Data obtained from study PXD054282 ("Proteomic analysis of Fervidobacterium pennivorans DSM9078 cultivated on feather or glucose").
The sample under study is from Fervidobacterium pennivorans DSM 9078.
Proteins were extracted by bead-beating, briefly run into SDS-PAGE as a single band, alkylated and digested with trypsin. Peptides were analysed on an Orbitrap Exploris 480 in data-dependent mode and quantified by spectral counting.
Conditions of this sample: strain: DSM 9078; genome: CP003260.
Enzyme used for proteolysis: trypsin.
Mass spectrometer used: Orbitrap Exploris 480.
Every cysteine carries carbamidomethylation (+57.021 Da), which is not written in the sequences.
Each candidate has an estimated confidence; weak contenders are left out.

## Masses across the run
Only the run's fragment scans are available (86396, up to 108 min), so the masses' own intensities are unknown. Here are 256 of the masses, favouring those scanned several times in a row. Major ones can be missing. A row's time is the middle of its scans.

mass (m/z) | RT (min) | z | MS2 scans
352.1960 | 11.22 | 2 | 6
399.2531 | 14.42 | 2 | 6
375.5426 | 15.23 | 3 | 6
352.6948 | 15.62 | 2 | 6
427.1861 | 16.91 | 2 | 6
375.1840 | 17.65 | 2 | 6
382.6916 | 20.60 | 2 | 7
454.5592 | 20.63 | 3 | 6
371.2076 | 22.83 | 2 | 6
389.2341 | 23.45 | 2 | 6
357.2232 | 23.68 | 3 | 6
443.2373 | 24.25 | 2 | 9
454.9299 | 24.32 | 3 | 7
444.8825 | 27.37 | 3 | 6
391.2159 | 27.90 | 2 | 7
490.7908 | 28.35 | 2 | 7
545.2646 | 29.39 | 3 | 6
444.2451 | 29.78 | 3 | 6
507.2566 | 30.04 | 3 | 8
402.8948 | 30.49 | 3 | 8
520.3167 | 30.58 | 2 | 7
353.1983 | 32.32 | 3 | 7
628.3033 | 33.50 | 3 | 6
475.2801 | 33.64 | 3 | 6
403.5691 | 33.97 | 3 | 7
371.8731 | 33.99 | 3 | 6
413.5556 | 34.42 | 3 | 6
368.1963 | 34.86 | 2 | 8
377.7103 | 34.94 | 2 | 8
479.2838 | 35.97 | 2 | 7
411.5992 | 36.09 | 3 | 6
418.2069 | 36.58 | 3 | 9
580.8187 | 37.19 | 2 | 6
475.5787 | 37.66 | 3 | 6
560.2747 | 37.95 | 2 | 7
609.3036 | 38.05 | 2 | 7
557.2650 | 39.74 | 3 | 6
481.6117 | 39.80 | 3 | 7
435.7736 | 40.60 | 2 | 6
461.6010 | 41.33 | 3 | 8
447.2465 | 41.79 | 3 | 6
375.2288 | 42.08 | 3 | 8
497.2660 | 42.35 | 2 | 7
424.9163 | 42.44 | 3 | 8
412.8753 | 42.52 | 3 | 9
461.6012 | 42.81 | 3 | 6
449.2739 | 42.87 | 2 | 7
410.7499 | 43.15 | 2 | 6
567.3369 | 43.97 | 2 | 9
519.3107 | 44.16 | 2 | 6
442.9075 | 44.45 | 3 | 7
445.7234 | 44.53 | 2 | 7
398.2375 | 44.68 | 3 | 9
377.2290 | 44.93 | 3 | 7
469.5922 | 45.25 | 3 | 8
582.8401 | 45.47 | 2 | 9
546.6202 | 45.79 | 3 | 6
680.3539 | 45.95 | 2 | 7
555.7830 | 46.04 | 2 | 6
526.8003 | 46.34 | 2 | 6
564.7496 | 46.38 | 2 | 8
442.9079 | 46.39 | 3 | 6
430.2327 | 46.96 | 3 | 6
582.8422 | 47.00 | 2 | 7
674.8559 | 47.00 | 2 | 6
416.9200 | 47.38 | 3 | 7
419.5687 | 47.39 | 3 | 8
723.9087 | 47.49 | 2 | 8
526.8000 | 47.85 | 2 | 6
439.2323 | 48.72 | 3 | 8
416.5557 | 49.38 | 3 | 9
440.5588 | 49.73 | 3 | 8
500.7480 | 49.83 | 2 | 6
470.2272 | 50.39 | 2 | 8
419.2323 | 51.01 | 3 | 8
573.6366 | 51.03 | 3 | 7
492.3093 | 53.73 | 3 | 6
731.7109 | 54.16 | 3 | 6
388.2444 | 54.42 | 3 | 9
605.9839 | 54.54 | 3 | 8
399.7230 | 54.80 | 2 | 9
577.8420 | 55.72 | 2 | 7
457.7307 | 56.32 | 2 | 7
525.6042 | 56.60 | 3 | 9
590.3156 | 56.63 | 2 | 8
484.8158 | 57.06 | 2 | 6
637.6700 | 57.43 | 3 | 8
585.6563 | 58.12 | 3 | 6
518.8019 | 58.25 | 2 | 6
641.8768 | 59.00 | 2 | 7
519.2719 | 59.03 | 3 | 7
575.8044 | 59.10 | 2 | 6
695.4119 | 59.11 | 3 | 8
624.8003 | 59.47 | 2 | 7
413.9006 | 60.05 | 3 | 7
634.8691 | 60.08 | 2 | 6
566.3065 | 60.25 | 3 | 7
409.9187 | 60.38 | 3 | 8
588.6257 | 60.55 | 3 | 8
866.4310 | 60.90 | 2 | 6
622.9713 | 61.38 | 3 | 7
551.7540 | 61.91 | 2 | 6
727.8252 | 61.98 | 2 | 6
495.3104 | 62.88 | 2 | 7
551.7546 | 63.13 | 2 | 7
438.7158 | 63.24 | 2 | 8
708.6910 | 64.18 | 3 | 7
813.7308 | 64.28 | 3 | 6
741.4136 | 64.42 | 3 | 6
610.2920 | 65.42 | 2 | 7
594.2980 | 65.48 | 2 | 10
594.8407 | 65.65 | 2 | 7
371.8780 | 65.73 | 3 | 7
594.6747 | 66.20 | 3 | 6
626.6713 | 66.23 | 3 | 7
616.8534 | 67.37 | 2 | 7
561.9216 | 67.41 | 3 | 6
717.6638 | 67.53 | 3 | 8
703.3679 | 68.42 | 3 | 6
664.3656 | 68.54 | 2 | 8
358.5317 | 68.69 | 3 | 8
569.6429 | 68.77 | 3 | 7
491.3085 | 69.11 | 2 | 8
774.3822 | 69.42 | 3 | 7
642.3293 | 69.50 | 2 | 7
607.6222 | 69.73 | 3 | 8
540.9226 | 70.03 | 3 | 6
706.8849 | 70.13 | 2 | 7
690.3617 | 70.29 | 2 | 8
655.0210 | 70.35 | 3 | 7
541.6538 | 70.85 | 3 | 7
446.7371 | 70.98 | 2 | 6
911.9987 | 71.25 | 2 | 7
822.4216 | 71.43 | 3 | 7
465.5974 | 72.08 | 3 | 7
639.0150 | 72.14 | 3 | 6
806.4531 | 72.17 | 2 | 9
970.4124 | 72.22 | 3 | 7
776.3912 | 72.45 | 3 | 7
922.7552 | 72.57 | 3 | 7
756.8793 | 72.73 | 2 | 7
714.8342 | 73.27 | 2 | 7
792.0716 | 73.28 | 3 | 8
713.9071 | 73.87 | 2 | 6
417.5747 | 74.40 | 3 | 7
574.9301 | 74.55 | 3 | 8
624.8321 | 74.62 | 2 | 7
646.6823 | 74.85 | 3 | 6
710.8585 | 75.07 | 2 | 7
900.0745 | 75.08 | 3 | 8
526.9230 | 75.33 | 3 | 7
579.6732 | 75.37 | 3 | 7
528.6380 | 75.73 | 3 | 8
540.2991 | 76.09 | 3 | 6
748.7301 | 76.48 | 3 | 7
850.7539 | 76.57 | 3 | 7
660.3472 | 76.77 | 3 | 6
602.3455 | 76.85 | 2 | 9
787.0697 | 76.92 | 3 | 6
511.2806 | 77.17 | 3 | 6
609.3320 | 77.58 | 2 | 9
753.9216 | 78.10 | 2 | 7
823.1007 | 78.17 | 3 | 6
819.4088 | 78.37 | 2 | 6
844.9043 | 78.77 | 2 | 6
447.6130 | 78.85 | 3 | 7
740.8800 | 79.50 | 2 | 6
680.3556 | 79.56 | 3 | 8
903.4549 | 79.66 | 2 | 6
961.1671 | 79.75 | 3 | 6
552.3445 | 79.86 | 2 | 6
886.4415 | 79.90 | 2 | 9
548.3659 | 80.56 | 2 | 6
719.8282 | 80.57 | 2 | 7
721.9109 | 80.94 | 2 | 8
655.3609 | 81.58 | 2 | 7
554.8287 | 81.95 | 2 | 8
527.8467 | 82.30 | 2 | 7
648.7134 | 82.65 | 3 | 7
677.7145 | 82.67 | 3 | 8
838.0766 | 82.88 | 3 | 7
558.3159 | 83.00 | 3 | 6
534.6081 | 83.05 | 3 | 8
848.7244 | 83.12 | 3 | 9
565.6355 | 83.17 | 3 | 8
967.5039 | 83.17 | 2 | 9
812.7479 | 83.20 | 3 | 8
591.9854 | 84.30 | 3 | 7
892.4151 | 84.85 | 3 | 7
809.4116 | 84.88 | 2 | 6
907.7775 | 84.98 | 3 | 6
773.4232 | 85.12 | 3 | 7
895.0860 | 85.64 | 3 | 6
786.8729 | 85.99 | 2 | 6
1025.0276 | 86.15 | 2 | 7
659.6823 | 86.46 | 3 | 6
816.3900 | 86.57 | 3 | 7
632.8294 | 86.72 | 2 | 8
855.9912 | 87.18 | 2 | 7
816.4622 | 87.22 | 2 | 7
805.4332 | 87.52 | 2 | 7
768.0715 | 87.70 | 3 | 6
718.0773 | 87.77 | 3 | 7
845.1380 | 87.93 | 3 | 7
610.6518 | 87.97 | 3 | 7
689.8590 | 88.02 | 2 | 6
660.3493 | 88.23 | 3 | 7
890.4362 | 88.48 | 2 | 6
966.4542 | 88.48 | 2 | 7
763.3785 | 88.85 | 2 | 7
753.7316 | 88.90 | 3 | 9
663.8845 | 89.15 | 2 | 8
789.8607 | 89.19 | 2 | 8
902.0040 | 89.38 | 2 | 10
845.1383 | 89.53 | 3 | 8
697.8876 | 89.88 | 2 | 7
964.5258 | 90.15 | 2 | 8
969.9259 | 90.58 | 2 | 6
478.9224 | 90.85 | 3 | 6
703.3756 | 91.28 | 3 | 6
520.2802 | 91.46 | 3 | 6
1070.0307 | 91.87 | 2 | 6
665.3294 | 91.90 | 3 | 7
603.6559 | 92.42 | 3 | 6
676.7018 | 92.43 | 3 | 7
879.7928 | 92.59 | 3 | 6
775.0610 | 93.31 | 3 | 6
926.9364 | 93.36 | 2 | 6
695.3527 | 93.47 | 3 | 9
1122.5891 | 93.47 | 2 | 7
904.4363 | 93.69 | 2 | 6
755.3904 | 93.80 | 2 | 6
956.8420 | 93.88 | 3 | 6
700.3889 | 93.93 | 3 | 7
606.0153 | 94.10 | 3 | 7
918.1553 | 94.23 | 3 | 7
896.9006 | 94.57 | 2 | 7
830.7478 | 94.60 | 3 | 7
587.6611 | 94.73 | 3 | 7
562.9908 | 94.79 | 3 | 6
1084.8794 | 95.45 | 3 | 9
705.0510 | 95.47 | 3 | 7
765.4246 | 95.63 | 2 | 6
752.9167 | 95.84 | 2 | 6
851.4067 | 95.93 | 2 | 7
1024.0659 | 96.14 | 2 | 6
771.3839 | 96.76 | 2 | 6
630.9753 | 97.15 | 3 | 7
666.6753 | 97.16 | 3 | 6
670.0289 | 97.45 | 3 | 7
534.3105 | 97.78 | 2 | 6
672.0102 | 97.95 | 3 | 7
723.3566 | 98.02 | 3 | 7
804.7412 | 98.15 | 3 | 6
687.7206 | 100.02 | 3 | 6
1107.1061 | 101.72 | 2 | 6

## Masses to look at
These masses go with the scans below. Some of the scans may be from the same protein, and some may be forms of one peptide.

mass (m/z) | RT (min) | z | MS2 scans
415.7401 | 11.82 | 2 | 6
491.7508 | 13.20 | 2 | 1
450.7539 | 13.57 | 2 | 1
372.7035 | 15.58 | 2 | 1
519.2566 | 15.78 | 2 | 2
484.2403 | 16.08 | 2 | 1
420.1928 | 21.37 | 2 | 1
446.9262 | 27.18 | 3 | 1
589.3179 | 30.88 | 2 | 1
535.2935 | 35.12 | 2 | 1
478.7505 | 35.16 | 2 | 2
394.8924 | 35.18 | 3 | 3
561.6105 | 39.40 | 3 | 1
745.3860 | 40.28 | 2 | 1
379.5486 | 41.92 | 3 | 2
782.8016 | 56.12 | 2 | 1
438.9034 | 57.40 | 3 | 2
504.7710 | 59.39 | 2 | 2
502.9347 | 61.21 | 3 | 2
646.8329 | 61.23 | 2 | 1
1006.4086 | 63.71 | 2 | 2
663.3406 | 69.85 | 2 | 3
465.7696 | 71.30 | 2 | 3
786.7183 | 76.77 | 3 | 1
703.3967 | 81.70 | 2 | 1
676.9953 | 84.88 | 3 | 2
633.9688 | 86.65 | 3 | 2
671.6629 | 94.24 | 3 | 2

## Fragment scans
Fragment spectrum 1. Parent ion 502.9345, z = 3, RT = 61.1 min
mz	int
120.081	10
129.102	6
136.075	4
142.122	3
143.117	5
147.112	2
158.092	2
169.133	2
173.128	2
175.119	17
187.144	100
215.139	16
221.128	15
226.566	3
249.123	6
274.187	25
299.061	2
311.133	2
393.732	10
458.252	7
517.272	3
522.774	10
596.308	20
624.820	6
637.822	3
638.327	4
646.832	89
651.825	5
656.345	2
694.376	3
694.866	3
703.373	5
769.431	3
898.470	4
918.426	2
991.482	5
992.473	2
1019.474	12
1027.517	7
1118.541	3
Identified fragments: 175.119 -> y(1) +R | 274.187 -> y(2) +V | 517.272 -> y(4) +NE | 393.732 -> y(6)(2+) +LR | 458.252 -> y(7)(2+) +E | 522.774 -> y(8)(2+) +E | 596.308 -> y(9)(2+) +F | 646.832 -> y(10)(2+) +T | 703.373 -> y(11)(2+) +L | 215.139 -> b(2) +TL | 158.092 -> y(1)-17 | 656.345 -> y(5)-17 | 769.431 -> y(6)-17 | 898.470 -> y(7)-17 | 1027.517 -> y(8)-17 | 637.822 -> y(10)-18(2+) | 694.866 -> y(11)-17(2+) | 187.144 -> a(2) | 221.128 -> int(TF-28) | 249.123 -> int(TF) | 120.081 -> imm. F
Best hit: TLTFEELRNEVR 99%
From: Iron-only hydrogenase maturation protein HydG (Ferpe_0289, H9UA87)

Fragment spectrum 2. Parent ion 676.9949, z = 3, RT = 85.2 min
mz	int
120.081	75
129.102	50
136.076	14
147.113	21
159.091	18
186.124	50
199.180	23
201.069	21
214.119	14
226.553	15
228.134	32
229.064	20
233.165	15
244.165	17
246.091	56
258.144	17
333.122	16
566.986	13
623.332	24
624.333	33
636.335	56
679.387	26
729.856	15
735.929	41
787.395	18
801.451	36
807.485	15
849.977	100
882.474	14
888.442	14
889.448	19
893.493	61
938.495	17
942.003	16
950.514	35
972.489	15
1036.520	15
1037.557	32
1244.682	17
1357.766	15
Identified fragments: 972.489 -> y(8) | 729.856 -> y(12)(2+) | 228.134 -> b(2) +LN | 120.081 -> imm. F
Best hit: LNVEDPEM[Oxidation]LEEIFHAAR 45%
From: Iron-only hydrogenase maturation protein HydG (Ferpe_0289, H9UA87), if the peptide is right

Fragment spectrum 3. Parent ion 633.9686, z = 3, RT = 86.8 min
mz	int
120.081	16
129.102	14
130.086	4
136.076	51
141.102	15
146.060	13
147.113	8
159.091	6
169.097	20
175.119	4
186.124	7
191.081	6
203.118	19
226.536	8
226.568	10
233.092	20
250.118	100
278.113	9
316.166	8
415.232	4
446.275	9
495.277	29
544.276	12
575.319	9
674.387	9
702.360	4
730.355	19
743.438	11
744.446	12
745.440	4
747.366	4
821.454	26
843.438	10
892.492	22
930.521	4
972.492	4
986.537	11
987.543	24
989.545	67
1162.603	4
Identified fragments: 175.119 -> y(1) +R | 843.438 -> y(7) | 972.492 -> y(8) +E | 186.124 -> a(2) | 120.081 -> imm. F
Best hit: NVEDPEMLEEIFHAAR 55%
From: Iron-only hydrogenase maturation protein HydG (Ferpe_0289, H9UA87), if the peptide is right

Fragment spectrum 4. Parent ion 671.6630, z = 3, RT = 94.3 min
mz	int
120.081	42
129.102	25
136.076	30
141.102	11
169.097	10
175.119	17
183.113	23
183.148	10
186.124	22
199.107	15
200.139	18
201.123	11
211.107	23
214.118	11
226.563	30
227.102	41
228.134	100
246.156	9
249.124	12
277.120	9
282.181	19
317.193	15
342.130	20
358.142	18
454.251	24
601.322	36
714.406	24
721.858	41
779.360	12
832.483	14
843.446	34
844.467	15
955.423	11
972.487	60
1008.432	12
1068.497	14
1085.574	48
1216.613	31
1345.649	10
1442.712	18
Identified fragments: 175.119 -> y(1) +R | 246.156 -> y(2) +A | 317.193 -> y(3) +A | 454.251 -> y(4) +H | 601.322 -> y(5) +F | 714.406 -> y(6) +I | 843.446 -> y(7) +E | 972.487 -> y(8) +E | 1085.574 -> y(9) +L | 1216.613 -> y(10) +M | 1345.649 -> y(11) +E | 1442.712 -> y(12) +P | 721.858 -> y(12)(2+) | 228.134 -> b(2) +LN | 211.107 -> b(2)-17 | 200.139 -> a(2) | 186.124 -> int(NV-28) | 199.107 -> int(PE-28) | 214.118 -> int(NV) | 227.102 -> int(PE) | 342.130 -> int(EDP) | 358.142 -> int(PEM) | 120.081 -> imm. F
Best hit: LNVEDPEMLEEIFHAAR 99%
From: Iron-only hydrogenase maturation protein HydG (Ferpe_0289, H9UA87)

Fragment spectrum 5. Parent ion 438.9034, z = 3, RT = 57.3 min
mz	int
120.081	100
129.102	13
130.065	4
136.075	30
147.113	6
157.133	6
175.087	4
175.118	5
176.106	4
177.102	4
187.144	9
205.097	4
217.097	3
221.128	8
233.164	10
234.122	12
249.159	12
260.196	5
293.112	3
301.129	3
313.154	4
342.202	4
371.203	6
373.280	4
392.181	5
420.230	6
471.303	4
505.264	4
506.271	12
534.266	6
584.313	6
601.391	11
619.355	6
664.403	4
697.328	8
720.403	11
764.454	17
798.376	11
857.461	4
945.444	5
Identified fragments: 175.118 -> y(1) +R | 506.271 -> y(4) +SFP | 619.355 -> y(5) +I | 720.403 -> y(6) +T | 857.461 -> y(7) +H | 584.313 -> y(11)(2+) | 205.097 -> b(2) +FG | 420.230 -> y(7)-18(2+) | 177.102 -> a(2) | 120.081 -> imm. F
Best hit: FGVGPHTISFPR 99%
From: Iron-only hydrogenase maturation protein HydG (Ferpe_0289, H9UA87)

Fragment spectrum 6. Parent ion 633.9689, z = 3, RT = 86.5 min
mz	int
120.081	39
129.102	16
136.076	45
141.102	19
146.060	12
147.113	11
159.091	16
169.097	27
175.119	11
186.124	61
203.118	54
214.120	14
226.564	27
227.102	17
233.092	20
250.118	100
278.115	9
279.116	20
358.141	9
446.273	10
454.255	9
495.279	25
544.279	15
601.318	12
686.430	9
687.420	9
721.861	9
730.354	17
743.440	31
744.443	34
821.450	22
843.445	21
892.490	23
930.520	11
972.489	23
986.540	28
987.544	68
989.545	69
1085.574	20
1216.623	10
Against scan 4, the neutral mass is about 113.08 Da lighter. Shared peaks include that scan's y(1), y(4), y(5), y(7), y(8), y(9), y(10) and y(12)(2+).
Identified fragments: 175.119 -> y(1) +R | 454.255 -> y(4) +HAA | 601.318 -> y(5) +F | 843.445 -> y(7) +EI | 972.489 -> y(8) +E | 1085.574 -> y(9) +L | 1216.623 -> y(10) +M | 721.861 -> y(12)(2+) +PE | 214.120 -> b(2) +NV | 186.124 -> a(2) | 358.141 -> int(PEM) | 120.081 -> imm. F
Best hit: NVEDPEMLEEIFHAAR 99%
From: Iron-only hydrogenase maturation protein HydG (Ferpe_0289, H9UA87)

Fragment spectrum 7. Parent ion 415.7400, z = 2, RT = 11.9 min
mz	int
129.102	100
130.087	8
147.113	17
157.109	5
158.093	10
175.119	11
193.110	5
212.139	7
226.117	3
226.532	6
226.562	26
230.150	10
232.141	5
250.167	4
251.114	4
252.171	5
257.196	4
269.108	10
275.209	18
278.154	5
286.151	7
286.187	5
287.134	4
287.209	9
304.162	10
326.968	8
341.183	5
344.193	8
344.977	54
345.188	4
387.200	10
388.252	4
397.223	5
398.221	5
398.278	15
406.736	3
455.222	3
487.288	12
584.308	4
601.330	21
Identified fragments: 147.113 -> y(1) +K | 275.209 -> y(2) +K | 487.288 -> y(4) +PD | 601.330 -> y(5) +N | 230.150 -> b(2) +TK | 344.193 -> b(3) +N | 129.102 -> y(1)-18 | 130.087 -> y(1)-17 | 257.196 -> y(2)-18 | 584.308 -> y(5)-17 | 212.139 -> b(2)-18 | 406.736 -> prec-18(2+) | 341.183 -> int(PDK) | 455.222 -> int(KNPD)
Best hit: TKNPDKK 50%
From: Iron-only hydrogenase maturation protein HydG (Ferpe_0289, H9UA87), if the peptide is right

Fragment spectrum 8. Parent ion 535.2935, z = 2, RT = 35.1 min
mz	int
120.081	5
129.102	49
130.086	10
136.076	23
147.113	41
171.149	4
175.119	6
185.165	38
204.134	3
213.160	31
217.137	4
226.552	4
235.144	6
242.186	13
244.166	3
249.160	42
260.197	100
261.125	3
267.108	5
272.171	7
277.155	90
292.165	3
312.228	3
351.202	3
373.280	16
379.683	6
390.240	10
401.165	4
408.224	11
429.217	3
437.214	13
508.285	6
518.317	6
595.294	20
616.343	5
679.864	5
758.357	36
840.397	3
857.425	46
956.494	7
Identified fragments: 175.119 -> y(1) +R | 272.171 -> y(2) +P | 595.294 -> y(5) +GEH | 758.357 -> y(6) +Y | 379.683 -> y(6)(2+) | 857.425 -> y(7) +V | 429.217 -> y(7)(2+) | 956.494 -> y(8) +V | 213.160 -> b(2) +IV | 312.228 -> b(3) +V | 261.125 -> y(4)-17(2+) | 840.397 -> y(7)-17 | 185.165 -> a(2) | 136.076 -> imm. Y
Best hit: IVVYGEHPR 99%
From: Iron-only hydrogenase maturation protein HydG (Ferpe_0289, H9UA87)

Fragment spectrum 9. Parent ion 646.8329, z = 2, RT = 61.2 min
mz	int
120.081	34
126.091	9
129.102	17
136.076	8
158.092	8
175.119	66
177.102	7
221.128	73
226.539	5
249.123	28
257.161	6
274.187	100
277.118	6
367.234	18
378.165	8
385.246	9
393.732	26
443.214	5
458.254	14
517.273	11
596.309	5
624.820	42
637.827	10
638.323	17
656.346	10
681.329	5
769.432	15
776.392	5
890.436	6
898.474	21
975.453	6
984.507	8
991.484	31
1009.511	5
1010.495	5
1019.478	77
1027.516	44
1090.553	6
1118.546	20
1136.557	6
Compared with scan 1, this peptide measures about 214.13 Da lighter. Recurring here: scan 1's y(1), y(2), y(4), y(6)(2+), y(7)(2+) and y(9)(2+).
Identified fragments: 175.119 -> y(1) +R | 274.187 -> y(2) +V | 517.273 -> y(4) +NE | 393.732 -> y(6)(2+) +LR | 458.254 -> y(7)(2+) +E | 596.309 -> y(9)(2+) +FE | 249.123 -> b(2) +TF | 378.165 -> b(3) +E | 776.392 -> b(6) +ELR | 890.436 -> b(7) +N | 1019.478 -> b(8) +E | 1118.546 -> b(9) +V | 158.092 -> y(1)-17 | 257.161 -> y(2)-17 | 656.346 -> y(5)-17 | 769.432 -> y(6)-17 | 898.474 -> y(7)-17 | 1027.516 -> y(8)-17 | 221.128 -> a(2) | 991.484 -> a(8) | 1090.553 -> a(9) | 637.827 -> prec-18(2+) | 638.323 -> prec-17(2+) | 277.118 -> int(FE) | 120.081 -> imm. F
Best hit: TFEELRNEVR 99%
From: Iron-only hydrogenase maturation protein HydG (Ferpe_0289, H9UA87)

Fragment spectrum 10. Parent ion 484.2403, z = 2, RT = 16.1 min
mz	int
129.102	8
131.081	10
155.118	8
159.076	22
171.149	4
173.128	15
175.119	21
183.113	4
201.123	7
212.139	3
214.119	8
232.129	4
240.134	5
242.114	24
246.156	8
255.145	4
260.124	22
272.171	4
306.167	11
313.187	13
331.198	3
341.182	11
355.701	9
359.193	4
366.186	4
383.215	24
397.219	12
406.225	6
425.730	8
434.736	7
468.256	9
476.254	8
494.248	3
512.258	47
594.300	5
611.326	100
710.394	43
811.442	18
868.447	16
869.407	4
Identified fragments: 129.102 -> y(1)-18
Best hit: VSDEDFKK 55%
From: Iron-only hydrogenase maturation protein HydG (Ferpe_0289, H9UA87), if the peptide is right

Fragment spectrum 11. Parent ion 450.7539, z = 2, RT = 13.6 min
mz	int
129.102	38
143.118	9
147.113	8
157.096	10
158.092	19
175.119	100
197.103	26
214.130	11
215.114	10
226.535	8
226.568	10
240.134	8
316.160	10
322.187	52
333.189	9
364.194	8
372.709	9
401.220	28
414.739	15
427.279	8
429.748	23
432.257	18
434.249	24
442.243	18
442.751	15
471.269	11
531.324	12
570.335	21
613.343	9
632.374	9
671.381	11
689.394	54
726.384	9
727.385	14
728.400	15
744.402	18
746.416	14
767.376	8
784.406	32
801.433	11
Identified fragments: 175.119 -> y(1) +R | 744.402 -> y(6) | 372.709 -> y(6)(2+) | 801.433 -> y(7) +G | 401.220 -> y(7)(2+) | 157.096 -> b(2) +VG | 726.384 -> b(7) | 158.092 -> y(1)-17 | 427.279 -> y(3)-17 | 613.343 -> y(5)-17 | 727.385 -> y(6)-17 | 364.194 -> y(6)-17(2+) | 784.406 -> y(7)-17 | 129.102 -> a(2) | 442.243 -> prec-17(2+)
Best hit: VGNGEIRR 90%
From: Iron-only hydrogenase maturation protein HydG (Ferpe_0289, H9UA87)

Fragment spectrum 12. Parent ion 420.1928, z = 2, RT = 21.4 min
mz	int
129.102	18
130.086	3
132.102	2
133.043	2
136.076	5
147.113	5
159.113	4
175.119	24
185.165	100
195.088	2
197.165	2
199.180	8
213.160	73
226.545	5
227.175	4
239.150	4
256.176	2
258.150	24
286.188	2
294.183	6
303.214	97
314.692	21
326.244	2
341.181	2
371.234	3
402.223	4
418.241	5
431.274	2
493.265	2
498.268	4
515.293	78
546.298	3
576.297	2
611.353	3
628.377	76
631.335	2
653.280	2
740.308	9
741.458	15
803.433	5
Identified fragments: 147.113 -> y(1) +K | 294.183 -> y(2) +F | 653.280 -> y(5) +DED | 740.308 -> y(6) +S | 129.102 -> y(1)-18 | 130.086 -> y(1)-17 | 159.113 -> a(2)
Best hit: VSDEDFK 90%
From: Iron-only hydrogenase maturation protein HydG (Ferpe_0289, H9UA87)

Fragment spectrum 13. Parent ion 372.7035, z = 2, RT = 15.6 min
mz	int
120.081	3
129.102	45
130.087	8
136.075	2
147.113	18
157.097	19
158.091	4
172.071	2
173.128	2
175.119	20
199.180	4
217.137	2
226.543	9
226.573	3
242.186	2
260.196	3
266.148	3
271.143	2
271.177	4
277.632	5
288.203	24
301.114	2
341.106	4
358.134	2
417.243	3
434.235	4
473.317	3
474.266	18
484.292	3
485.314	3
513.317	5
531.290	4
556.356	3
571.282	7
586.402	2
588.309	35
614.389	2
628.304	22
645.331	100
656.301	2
Relative to scan 11, the neutral mass is about 156.10 Da lighter. Shared peaks include scan 11's b(2) and y(1). Moved by the same mass: scan 11's y(6) to 588.309 (y(5) here), y(7) to 645.331 (y(6) here).
Identified fragments: 175.119 -> y(1) +R | 288.203 -> y(2) +I | 417.243 -> y(3) +E | 474.266 -> y(4) +G | 588.309 -> y(5) +N | 645.331 -> y(6) +G | 157.097 -> b(2) +VG | 271.143 -> b(3) +N | 158.091 -> y(1)-17 | 271.177 -> y(2)-17 | 571.282 -> y(5)-17 | 628.304 -> y(6)-17 | 129.102 -> a(2) | 172.071 -> int(GN) | 301.114 -> int(NGE) | 358.134 -> int(GNGE)
Best hit: VGNGEIR 95%
From: Iron-only hydrogenase maturation protein HydG (Ferpe_0289, H9UA87)

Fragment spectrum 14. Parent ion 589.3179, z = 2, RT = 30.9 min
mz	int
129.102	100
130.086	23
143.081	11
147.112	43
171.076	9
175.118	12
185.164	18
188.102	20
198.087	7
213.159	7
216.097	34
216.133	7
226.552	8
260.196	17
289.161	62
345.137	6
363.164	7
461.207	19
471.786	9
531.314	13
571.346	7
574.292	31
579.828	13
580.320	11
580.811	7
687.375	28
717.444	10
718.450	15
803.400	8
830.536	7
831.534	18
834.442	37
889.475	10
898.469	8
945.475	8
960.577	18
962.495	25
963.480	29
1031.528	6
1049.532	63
Identified fragments: 175.118 -> y(1) +R | 289.161 -> y(2) +N | 461.207 -> y(4) +GD | 574.292 -> y(5) +L | 687.375 -> y(6) +I | 834.442 -> y(7) +F | 962.495 -> y(8) +Q | 1049.532 -> y(9) +S | 216.133 -> b(2) +KS | 889.475 -> b(8) | 945.475 -> y(8)-17 | 1031.528 -> y(9)-18 | 188.102 -> int(SQ-28) | 198.087 -> int(SQ-18) | 216.097 -> int(SQ) | 363.164 -> int(SQF)
Best hit: KSQFILGDNR 99%
From: Iron-only hydrogenase maturation protein HydG (Ferpe_0289, H9UA87)

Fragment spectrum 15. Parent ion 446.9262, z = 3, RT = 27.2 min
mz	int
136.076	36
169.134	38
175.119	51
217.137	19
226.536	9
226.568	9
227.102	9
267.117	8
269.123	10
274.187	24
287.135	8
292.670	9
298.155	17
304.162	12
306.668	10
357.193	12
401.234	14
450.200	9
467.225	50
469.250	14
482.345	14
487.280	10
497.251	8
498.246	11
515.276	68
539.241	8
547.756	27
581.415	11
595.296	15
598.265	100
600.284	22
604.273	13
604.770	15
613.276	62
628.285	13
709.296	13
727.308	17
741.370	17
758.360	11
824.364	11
Relative to scan 8, the neutral mass is about 269.18 Da heavier. The peaks in common include scan 8's y(1), y(5) and y(6). Shifted by that mass: that scan's b(2) to 482.345 (b(4) here), b(3) to 581.415 (b(5) here).
Identified fragments: 175.119 -> y(1) +R | 595.296 -> y(5) | 298.155 -> y(5)(2+) | 758.360 -> y(6) +Y | 482.345 -> b(4) | 581.415 -> b(5) +V | 136.076 -> imm. Y
Best hit: RLIVVYGEHPR 90%
From: Iron-only hydrogenase maturation protein HydG (Ferpe_0289, H9UA87)
Probable second peptide in the scan: LMRNPEMYER (3+, m/z 446.88): 304.162 -> y(2) | 401.234 -> b(3) | 467.225 -> y(3) | 515.276 -> b(4) | 598.265 -> y(4) | 727.308 -> y(5) | 741.370 -> b(6) | 824.364 -> y(6)

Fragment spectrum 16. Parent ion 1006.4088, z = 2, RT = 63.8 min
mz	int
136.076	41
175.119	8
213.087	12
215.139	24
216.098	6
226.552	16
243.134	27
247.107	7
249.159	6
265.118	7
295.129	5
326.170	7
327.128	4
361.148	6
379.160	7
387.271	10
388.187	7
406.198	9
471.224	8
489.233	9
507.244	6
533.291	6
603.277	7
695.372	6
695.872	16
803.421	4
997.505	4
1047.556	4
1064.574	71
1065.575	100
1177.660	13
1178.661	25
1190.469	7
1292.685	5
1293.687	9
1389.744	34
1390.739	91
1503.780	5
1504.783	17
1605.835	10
Identified fragments: 175.119 -> y(1) +R | 1190.469 -> y(9) | 249.159 -> a(2) | 136.076 -> imm. Y
Best hit: YIGNDCVNDCVYCGFR 55%
From: Iron-only hydrogenase maturation protein HydG (Ferpe_0289, H9UA87), if the peptide is right

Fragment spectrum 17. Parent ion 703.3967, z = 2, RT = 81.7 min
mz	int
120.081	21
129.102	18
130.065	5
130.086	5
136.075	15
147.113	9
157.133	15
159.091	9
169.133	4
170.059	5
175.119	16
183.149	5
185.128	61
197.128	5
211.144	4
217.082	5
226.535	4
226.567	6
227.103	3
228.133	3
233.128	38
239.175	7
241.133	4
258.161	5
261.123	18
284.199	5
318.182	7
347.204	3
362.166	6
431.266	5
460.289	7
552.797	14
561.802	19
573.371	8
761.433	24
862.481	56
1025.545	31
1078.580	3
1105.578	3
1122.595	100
Identified fragments: 175.119 -> y(1) +R | 347.204 -> y(3) +TA | 460.289 -> y(4) +L | 573.371 -> y(5) +I | 761.433 -> y(7) +GM | 862.481 -> y(8) +T | 1025.545 -> y(9) +Y | 1122.595 -> y(10) +P | 561.802 -> y(10)(2+) | 185.128 -> b(2) +LA | 284.199 -> b(3) +V | 1105.578 -> y(10)-17 | 552.797 -> y(10)-18(2+) | 157.133 -> a(2) | 169.133 -> int(VP-28) | 197.128 -> int(VP) | 233.128 -> int(PY-28) | 261.123 -> int(PY) | 136.075 -> imm. Y
Best hit: LAVPYTGMILTAR 99%
From: Iron-only hydrogenase maturation protein HydG (Ferpe_0289, H9UA87)

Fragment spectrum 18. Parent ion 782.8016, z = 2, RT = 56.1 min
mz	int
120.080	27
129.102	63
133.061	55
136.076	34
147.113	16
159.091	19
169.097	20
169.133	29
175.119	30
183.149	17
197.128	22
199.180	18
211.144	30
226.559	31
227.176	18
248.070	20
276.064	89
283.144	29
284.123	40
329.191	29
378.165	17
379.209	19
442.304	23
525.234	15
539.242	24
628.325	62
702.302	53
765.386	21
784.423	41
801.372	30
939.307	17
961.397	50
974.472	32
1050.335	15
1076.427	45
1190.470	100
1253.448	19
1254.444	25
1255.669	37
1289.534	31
Identified fragments: 175.119 -> y(1) +R | 379.209 -> y(3) +GF | 539.242 -> y(4) +C | 702.302 -> y(5) +Y | 801.372 -> y(6) +V | 961.397 -> y(7) +C | 1076.427 -> y(8) +D | 1190.470 -> y(9) +N | 1289.534 -> y(10) +V | 276.064 -> b(2) +DC | 248.070 -> a(2) | 120.080 -> imm. F | 136.076 -> imm. Y
Best hit: DCVNDCVYCGFR 99%
From: Iron-only hydrogenase maturation protein HydG (Ferpe_0289, H9UA87)

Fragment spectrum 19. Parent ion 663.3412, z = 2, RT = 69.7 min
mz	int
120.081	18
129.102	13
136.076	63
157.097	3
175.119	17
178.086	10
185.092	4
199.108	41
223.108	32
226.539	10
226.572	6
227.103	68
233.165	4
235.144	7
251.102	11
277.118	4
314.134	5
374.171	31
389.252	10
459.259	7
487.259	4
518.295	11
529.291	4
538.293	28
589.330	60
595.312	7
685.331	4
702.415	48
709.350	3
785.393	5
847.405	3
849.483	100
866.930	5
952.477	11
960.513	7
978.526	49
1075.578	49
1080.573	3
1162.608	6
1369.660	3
Identified fragments: 175.119 -> y(1) +R | 389.252 -> y(3) +TI | 518.295 -> y(4) +E | 589.330 -> y(5) +A | 702.415 -> y(6) +I | 849.483 -> y(7) +F | 978.526 -> y(8) +E | 1075.578 -> y(9) +P | 538.293 -> y(9)(2+) | 1162.608 -> y(10) +S | 251.102 -> b(2) +YS | 960.513 -> y(8)-18 | 529.291 -> y(9)-18(2+) | 223.108 -> a(2) | 157.097 -> int(SP-28) | 185.092 -> int(SP) | 199.108 -> int(PE-28) | 227.103 -> int(PE) | 277.118 -> int(EF) | 314.134 -> int(SPE) | 374.171 -> int(PEF) | 120.081 -> imm. F | 136.076 -> imm. Y
Best hit: YSPEFIAETIR 99%
From: Iron-only hydrogenase maturation protein HydG (Ferpe_0289, H9UA87)

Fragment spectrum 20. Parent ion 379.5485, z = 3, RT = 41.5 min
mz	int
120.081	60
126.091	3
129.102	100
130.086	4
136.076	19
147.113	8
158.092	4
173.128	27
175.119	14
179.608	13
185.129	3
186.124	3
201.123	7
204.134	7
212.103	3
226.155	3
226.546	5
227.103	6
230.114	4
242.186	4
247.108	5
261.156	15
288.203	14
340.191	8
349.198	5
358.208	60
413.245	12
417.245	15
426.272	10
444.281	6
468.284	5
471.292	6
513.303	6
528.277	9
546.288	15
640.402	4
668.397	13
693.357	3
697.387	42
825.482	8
Identified fragments: 175.119 -> y(1) +R | 288.203 -> y(2) +L | 417.245 -> y(3) +E | 546.288 -> y(4) +E | 693.357 -> y(5) +F | 444.281 -> b(4) | 158.092 -> y(1)-17 | 528.277 -> y(4)-18 | 426.272 -> b(4)-18 | 120.081 -> imm. F
Best hit: KTLTFEELR 99%
From: Iron-only hydrogenase maturation protein HydG (Ferpe_0289, H9UA87)

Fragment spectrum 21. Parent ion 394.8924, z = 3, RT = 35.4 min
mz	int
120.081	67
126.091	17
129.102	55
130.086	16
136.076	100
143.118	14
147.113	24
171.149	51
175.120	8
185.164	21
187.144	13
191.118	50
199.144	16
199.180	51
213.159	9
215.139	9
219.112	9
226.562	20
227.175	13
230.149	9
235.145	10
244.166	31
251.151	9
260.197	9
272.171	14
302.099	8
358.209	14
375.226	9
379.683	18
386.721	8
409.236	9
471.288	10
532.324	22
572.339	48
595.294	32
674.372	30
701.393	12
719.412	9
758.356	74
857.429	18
Relative to scan 8, the neutral mass is about 113.08 Da heavier. The peaks in common include that scan's y(1), y(2), y(5), y(6), y(6)(2+) and y(7).
Identified fragments: 175.120 -> y(1) +R | 272.171 -> y(2) +P | 409.236 -> y(3) +H | 595.294 -> y(5) +GE | 758.356 -> y(6) +Y | 379.683 -> y(6)(2+) | 857.429 -> y(7) +V | 227.175 -> b(2) +LI | 199.180 -> a(2) | 136.076 -> imm. Y
Best hit: LIVVYGEHPR 99%
From: Iron-only hydrogenase maturation protein HydG (Ferpe_0289, H9UA87)

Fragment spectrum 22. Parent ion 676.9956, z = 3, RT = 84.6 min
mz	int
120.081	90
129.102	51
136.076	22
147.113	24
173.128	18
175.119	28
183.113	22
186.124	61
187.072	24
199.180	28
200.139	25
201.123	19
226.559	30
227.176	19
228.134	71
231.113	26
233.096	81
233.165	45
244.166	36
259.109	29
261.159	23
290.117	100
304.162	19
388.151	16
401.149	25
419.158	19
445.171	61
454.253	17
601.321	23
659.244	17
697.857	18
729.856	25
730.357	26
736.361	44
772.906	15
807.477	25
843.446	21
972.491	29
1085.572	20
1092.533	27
Relative to scan 4, the neutral mass is about 16.00 Da heavier. The peaks in common include that scan's b(2), y(1), y(4), y(5), y(7), y(8) and y(9). Moved by the same mass, divided by the ion's charge: scan 4's y(12)(2+) to 729.856.
Identified fragments: 175.119 -> y(1) +R | 454.253 -> y(4) +HAA | 601.321 -> y(5) +F | 843.446 -> y(7) +EI | 972.491 -> y(8) +E | 1085.572 -> y(9) +L | 729.856 -> y(12)(2+) +PEM[Oxidation] | 228.134 -> b(2) +LN | 697.857 -> y(12)-64(2+) | 200.139 -> a(2) | 120.081 -> imm. F | 730.357 -> y(12)(2+) iso1
Best hit: LNVEDPEM[Oxidation]LEEIFHAAR 98%
From: Iron-only hydrogenase maturation protein HydG (Ferpe_0289, H9UA87)

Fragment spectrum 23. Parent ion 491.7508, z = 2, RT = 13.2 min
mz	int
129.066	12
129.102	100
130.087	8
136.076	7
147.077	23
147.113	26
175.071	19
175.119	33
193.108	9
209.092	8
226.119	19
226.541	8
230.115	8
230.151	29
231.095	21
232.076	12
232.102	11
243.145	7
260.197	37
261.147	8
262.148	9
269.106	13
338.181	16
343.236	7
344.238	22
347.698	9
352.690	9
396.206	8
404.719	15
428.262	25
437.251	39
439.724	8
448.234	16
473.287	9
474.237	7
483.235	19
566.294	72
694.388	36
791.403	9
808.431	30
Identified fragments: 175.119 -> y(1) +R | 338.181 -> y(2) +Y | 437.251 -> y(3) +V | 566.294 -> y(4) +E | 694.388 -> y(5) +K | 347.698 -> y(5)(2+) | 808.431 -> y(6) +N | 404.719 -> y(6)(2+) | 448.234 -> y(7)(2+) +S | 175.071 -> b(2) +SS | 791.403 -> y(6)-17 | 396.206 -> y(6)-17(2+) | 439.724 -> y(7)-17(2+) | 147.077 -> a(2) | 483.235 -> prec-17(2+) | 243.145 -> int(NK) | 136.076 -> imm. Y
Best hit: SSNKEVYR 99%
From: Iron-only hydrogenase maturation protein HydG (Ferpe_0289, H9UA87)

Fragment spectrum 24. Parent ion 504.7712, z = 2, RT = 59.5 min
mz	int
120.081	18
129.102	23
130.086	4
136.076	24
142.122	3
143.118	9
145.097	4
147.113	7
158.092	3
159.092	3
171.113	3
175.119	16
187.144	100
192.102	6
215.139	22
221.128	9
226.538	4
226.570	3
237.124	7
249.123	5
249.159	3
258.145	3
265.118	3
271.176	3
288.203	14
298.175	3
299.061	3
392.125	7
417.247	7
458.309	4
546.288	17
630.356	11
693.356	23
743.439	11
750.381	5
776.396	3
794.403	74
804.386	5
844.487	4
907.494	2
Relative to scan 20, the neutral mass is about 128.10 Da lighter. Shared peaks include that scan's y(1), y(2), y(3), y(4) and y(5).
Identified fragments: 175.119 -> y(1) +R | 288.203 -> y(2) +L | 417.247 -> y(3) +E | 546.288 -> y(4) +E | 693.356 -> y(5) +F | 794.403 -> y(6) +T | 907.494 -> y(7) +L | 215.139 -> b(2) +TL | 158.092 -> y(1)-17 | 271.176 -> y(2)-17 | 776.396 -> y(6)-18 | 298.175 -> b(3)-18 | 187.144 -> a(2) | 221.128 -> int(TF-28) | 249.123 -> int(TF) | 120.081 -> imm. F
Best hit: TLTFEELR 99%
From: Iron-only hydrogenase maturation protein HydG (Ferpe_0289, H9UA87)

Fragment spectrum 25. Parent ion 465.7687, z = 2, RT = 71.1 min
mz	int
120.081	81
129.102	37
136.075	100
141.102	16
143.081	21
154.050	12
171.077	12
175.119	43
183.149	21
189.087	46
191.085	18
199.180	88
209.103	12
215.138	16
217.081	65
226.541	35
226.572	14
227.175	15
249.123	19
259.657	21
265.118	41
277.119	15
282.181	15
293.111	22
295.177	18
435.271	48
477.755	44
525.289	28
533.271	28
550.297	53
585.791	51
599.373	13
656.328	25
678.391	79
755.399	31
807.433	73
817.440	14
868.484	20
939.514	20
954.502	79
Identified fragments: 817.440 -> y(6) | 129.102 -> y(1)-18
Best hit: IWELLEK 40% or SMLPELLK 10%
Different peptides fit this precursor.
From: Iron-only hydrogenase maturation protein HydG (Ferpe_0289, H9UA87), if the peptide is right

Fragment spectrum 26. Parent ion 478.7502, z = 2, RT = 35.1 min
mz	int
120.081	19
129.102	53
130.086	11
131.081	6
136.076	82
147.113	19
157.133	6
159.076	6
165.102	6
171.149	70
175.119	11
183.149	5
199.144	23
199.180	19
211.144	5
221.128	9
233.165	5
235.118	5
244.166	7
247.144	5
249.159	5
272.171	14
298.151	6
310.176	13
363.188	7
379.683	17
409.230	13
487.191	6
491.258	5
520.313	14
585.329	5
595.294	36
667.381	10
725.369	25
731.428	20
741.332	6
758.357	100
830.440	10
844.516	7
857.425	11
Against scan 8, this peptide measures about 113.09 Da lighter. Shared peaks include scan 8's y(1), y(2), y(5), y(6), y(6)(2+) and y(7). Moved by the same mass: scan 8's b(3) to 199.144 (b(2) here).
Identified fragments: 175.119 -> y(1) +R | 272.171 -> y(2) +P | 409.230 -> y(3) +H | 595.294 -> y(5) +GE | 298.151 -> y(5)(2+) | 758.357 -> y(6) +Y | 379.683 -> y(6)(2+) | 857.425 -> y(7) +V | 199.144 -> b(2) +VV | 741.332 -> y(6)-17 | 171.149 -> a(2) | 235.118 -> int(HP) | 487.191 -> int(YGEH) | 136.076 -> imm. Y
Best hit: VVYGEHPR 99%
From: Iron-only hydrogenase maturation protein HydG (Ferpe_0289, H9UA87)

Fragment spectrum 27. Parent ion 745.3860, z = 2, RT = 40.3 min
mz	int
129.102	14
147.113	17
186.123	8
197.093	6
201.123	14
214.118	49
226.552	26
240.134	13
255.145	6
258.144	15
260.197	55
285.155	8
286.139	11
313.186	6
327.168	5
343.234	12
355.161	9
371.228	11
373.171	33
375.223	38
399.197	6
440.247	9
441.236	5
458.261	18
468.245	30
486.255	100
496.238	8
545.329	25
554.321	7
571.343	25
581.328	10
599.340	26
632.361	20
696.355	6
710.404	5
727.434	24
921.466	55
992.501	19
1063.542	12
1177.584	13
Identified fragments: 147.113 -> y(1) +K | 496.238 -> y(4) +EGY | 696.355 -> y(6) +TV | 921.466 -> y(8) +PQ | 992.501 -> y(9) +A | 1063.542 -> y(10) +A | 1177.584 -> y(11) +N | 214.118 -> b(2) +VN | 313.186 -> b(3) +V | 129.102 -> y(1)-18 | 197.093 -> b(2)-17 | 186.123 -> a(2) | 240.134 -> int(AAP) | 285.155 -> int(VNA) | 286.139 -> int(VEG) | 327.168 -> int(PQT) | 399.197 -> int(NVNA)
Best hit: VNVNAAPQTVEGYK 99%
From: Iron-only hydrogenase maturation protein HydG (Ferpe_0289, H9UA87)

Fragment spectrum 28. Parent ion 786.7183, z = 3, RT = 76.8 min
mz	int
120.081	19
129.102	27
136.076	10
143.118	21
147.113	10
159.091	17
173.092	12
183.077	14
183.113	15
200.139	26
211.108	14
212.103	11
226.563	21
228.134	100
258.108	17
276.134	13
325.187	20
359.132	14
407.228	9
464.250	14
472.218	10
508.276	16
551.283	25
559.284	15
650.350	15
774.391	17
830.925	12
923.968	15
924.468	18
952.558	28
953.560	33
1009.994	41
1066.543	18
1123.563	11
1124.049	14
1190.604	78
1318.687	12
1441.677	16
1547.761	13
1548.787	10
Identified fragments: 147.113 -> y(1) +K | 508.276 -> y(4) +PTY | 1441.677 -> y(11) | 258.108 -> b(3) +EAG | 129.102 -> y(1)-18 | 183.077 -> b(2)-18 | 173.092 -> a(2) | 120.081 -> imm. F | 136.076 -> imm. Y
Best hit: EAGIGTFQIFQETYHQPTYK 60%
From: Iron-only hydrogenase maturation protein HydG (Ferpe_0289, H9UA87), if the peptide is right
Probable second peptide in the scan: INIGDWINDKPSEQVVSGPYK (3+, m/z 787.07): 228.134 -> b(2) | 407.228 -> y(3) | 464.250 -> y(4) | 551.283 -> y(5) | 650.350 -> y(6) | 1190.604 -> y(11) | 1547.761 -> y(14)

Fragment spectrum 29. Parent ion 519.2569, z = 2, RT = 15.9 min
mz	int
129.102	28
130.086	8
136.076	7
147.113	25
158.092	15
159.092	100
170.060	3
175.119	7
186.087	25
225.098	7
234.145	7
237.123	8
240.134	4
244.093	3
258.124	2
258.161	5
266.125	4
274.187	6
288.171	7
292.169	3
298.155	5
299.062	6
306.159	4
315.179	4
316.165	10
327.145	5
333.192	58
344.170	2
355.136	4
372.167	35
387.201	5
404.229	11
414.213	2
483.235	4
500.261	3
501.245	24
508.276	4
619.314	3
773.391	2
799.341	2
Identified fragments: 147.113 -> y(1) +K | 508.276 -> y(4) +PTY | 773.391 -> y(6) +HQ | 387.201 -> y(6)(2+) | 129.102 -> y(1)-18 | 130.086 -> y(1)-17 | 619.314 -> y(5)-17 | 237.123 -> a(2) | 136.076 -> imm. Y
Best hit: TYHQPTYK 60%
From: Iron-only hydrogenase maturation protein HydG (Ferpe_0289, H9UA87), if the peptide is right

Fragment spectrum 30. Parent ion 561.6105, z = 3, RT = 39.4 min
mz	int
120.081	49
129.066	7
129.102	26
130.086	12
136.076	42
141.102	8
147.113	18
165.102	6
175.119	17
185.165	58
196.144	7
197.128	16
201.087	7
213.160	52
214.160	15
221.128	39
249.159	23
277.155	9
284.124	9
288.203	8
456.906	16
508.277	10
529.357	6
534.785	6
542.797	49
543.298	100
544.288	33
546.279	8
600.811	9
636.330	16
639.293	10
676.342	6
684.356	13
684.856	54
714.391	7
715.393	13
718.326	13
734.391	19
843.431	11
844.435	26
Identified fragments: 147.113 -> y(1) +K | 508.277 -> y(4) +PTY | 636.330 -> y(5) +Q | 129.102 -> y(1)-18 | 130.086 -> y(1)-17 | 639.293 -> y(10)-17(2+) | 120.081 -> imm. F | 136.076 -> imm. Y
Best hit: QIFQETYHQPTYK 80%
From: Iron-only hydrogenase maturation protein HydG (Ferpe_0289, H9UA87), if the peptide is right

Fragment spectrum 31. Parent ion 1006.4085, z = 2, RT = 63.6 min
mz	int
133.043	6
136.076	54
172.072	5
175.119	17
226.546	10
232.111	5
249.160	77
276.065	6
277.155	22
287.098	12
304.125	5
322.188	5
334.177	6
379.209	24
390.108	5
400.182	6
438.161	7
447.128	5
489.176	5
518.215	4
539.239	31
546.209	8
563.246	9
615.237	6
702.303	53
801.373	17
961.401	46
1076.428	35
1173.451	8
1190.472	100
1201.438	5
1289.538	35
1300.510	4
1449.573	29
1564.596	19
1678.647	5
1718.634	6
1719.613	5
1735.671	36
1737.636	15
Compared with scan 18, the neutral mass is about 447.21 Da heavier. Shared peaks include that scan's y(3), y(4), y(5), y(6), y(7), y(8), y(9) and y(10).
Identified fragments: 175.119 -> y(1) +R | 322.188 -> y(2) +F | 379.209 -> y(3) +G | 539.239 -> y(4) +C | 702.303 -> y(5) +Y | 801.373 -> y(6) +V | 961.401 -> y(7) +C | 1076.428 -> y(8) +D | 1190.472 -> y(9) +N | 1289.538 -> y(10) +V | 1449.573 -> y(11) +C | 1564.596 -> y(12) +D | 1678.647 -> y(13) +N | 1735.671 -> y(14) +G | 277.155 -> b(2) +YI | 334.177 -> b(3) +G | 563.246 -> b(5) +ND | 1173.451 -> y(9)-17 | 1718.634 -> y(14)-17 | 249.160 -> a(2) | 172.072 -> int(GN) | 276.065 -> int(DC) | 287.098 -> int(GND) | 390.108 -> int(NDC) | 400.182 -> int(IGND) | 447.128 -> int(GNDC) | 489.176 -> int(NDCV) | 133.043 -> imm. C(cam) | 136.076 -> imm. Y
Best hit: YIGNDCVNDCVYCGFR 99%
From: Iron-only hydrogenase maturation protein HydG (Ferpe_0289, H9UA87)

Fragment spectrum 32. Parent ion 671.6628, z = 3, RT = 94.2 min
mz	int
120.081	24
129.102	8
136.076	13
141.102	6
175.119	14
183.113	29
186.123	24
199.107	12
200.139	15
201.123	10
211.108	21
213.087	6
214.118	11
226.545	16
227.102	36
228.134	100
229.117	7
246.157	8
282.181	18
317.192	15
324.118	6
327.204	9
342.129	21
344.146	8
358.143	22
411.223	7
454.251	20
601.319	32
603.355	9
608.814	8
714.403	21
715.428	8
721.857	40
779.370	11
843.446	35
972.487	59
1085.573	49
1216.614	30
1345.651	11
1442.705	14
Same precursor as scan 4 and at about the same time. Recurring here: scan 4's y(6), y(7), y(8), y(9), y(10), y(11), y(12) and y(12)(2+).
Identified fragments: 175.119 -> y(1) +R | 246.157 -> y(2) +A | 317.192 -> y(3) +A | 454.251 -> y(4) +H | 601.319 -> y(5) +F | 714.403 -> y(6) +I | 843.446 -> y(7) +E | 972.487 -> y(8) +E | 1085.573 -> y(9) +L | 1216.614 -> y(10) +M | 608.814 -> y(10)(2+) | 1345.651 -> y(11) +E | 1442.705 -> y(12) +P | 721.857 -> y(12)(2+) | 779.370 -> y(13)(2+) +D | 228.134 -> b(2) +LN | 327.204 -> b(3) +V | 211.108 -> b(2)-17 | 200.139 -> a(2) | 186.123 -> int(NV-28) | 199.107 -> int(PE-28) | 201.123 -> int(VE-28) | 213.087 -> int(DP) | 214.118 -> int(NV) | 227.102 -> int(PE) | 229.117 -> int(VE) | 324.118 -> int(EDP-18) | 342.129 -> int(EDP) | 344.146 -> int(VED) | 358.143 -> int(PEM) | 120.081 -> imm. F
Best hit: LNVEDPEMLEEIFHAAR 99%
From: Iron-only hydrogenase maturation protein HydG (Ferpe_0289, H9UA87)

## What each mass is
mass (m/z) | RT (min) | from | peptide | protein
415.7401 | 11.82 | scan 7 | TKNPDKK (uncertain) | Iron-only hydrogenase maturation protein HydG (H9UA87), if the peptide is right
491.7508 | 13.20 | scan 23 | SSNKEVYR | Iron-only hydrogenase maturation protein HydG (H9UA87)
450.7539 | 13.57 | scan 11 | VGNGEIRR | Iron-only hydrogenase maturation protein HydG (H9UA87)
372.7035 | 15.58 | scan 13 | VGNGEIR | Iron-only hydrogenase maturation protein HydG (H9UA87)
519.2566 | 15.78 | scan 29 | TYHQPTYK (uncertain) | Iron-only hydrogenase maturation protein HydG (H9UA87), if the peptide is right
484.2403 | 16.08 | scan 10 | VSDEDFKK (uncertain) | Iron-only hydrogenase maturation protein HydG (H9UA87), if the peptide is right
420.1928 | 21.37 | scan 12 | VSDEDFK | Iron-only hydrogenase maturation protein HydG (H9UA87)
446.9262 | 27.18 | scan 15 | RLIVVYGEHPR | Iron-only hydrogenase maturation protein HydG (H9UA87)
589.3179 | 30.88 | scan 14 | KSQFILGDNR | Iron-only hydrogenase maturation protein HydG (H9UA87)
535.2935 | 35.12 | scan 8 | IVVYGEHPR | Iron-only hydrogenase maturation protein HydG (H9UA87)
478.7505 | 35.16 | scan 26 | VVYGEHPR | Iron-only hydrogenase maturation protein HydG (H9UA87)
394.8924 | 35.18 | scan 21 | LIVVYGEHPR | Iron-only hydrogenase maturation protein HydG (H9UA87)
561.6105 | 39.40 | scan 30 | QIFQETYHQPTYK (uncertain) | Iron-only hydrogenase maturation protein HydG (H9UA87), if the peptide is right
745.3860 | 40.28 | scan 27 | VNVNAAPQTVEGYK | Iron-only hydrogenase maturation protein HydG (H9UA87)
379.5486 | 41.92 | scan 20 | KTLTFEELR | Iron-only hydrogenase maturation protein HydG (H9UA87)
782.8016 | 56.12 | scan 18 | DCVNDCVYCGFR | Iron-only hydrogenase maturation protein HydG (H9UA87)
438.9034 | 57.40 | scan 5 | FGVGPHTISFPR | Iron-only hydrogenase maturation protein HydG (H9UA87)
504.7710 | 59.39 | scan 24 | TLTFEELR | Iron-only hydrogenase maturation protein HydG (H9UA87)
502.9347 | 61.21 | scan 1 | TLTFEELRNEVR | Iron-only hydrogenase maturation protein HydG (H9UA87)
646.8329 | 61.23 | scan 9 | TFEELRNEVR | Iron-only hydrogenase maturation protein HydG (H9UA87)
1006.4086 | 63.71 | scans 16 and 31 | YIGNDCVNDCVYCGFR | Iron-only hydrogenase maturation protein HydG (H9UA87)
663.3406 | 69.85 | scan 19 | YSPEFIAETIR | Iron-only hydrogenase maturation protein HydG (H9UA87)
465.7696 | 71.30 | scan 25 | IWELLEK (only a guess) | Iron-only hydrogenase maturation protein HydG (H9UA87), if the peptide is right
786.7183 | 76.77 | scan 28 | EAGIGTFQIFQETYHQPTYK (uncertain) | Iron-only hydrogenase maturation protein HydG (H9UA87), if the peptide is right
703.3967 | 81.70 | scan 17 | LAVPYTGMILTAR | Iron-only hydrogenase maturation protein HydG (H9UA87)
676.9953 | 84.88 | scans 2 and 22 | LNVEDPEM[Oxidation]LEEIFHAAR | Iron-only hydrogenase maturation protein HydG (H9UA87)
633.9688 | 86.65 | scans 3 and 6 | NVEDPEMLEEIFHAAR | Iron-only hydrogenase maturation protein HydG (H9UA87)
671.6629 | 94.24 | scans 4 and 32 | LNVEDPEMLEEIFHAAR | Iron-only hydrogenase maturation protein HydG (H9UA87)

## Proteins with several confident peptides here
- Scans 1, 4, 5, 6, 8, 9, 11, 12, 13, 14, 15, 17, 18, 19, 20, 21, 22, 23, 24, 26, 27, 31 and 32: 21 peptides of Iron-only hydrogenase maturation protein HydG (Ferpe_0289, H9UA87). These scans cover residues 57-73, 91-127, 136-157, 164-185, 266-277, 294-300, 308-320 and 358-367 of its 469 residues. Scans 2, 3, 7, 10, 16, 25, 28, 29 and 30 may belong here too.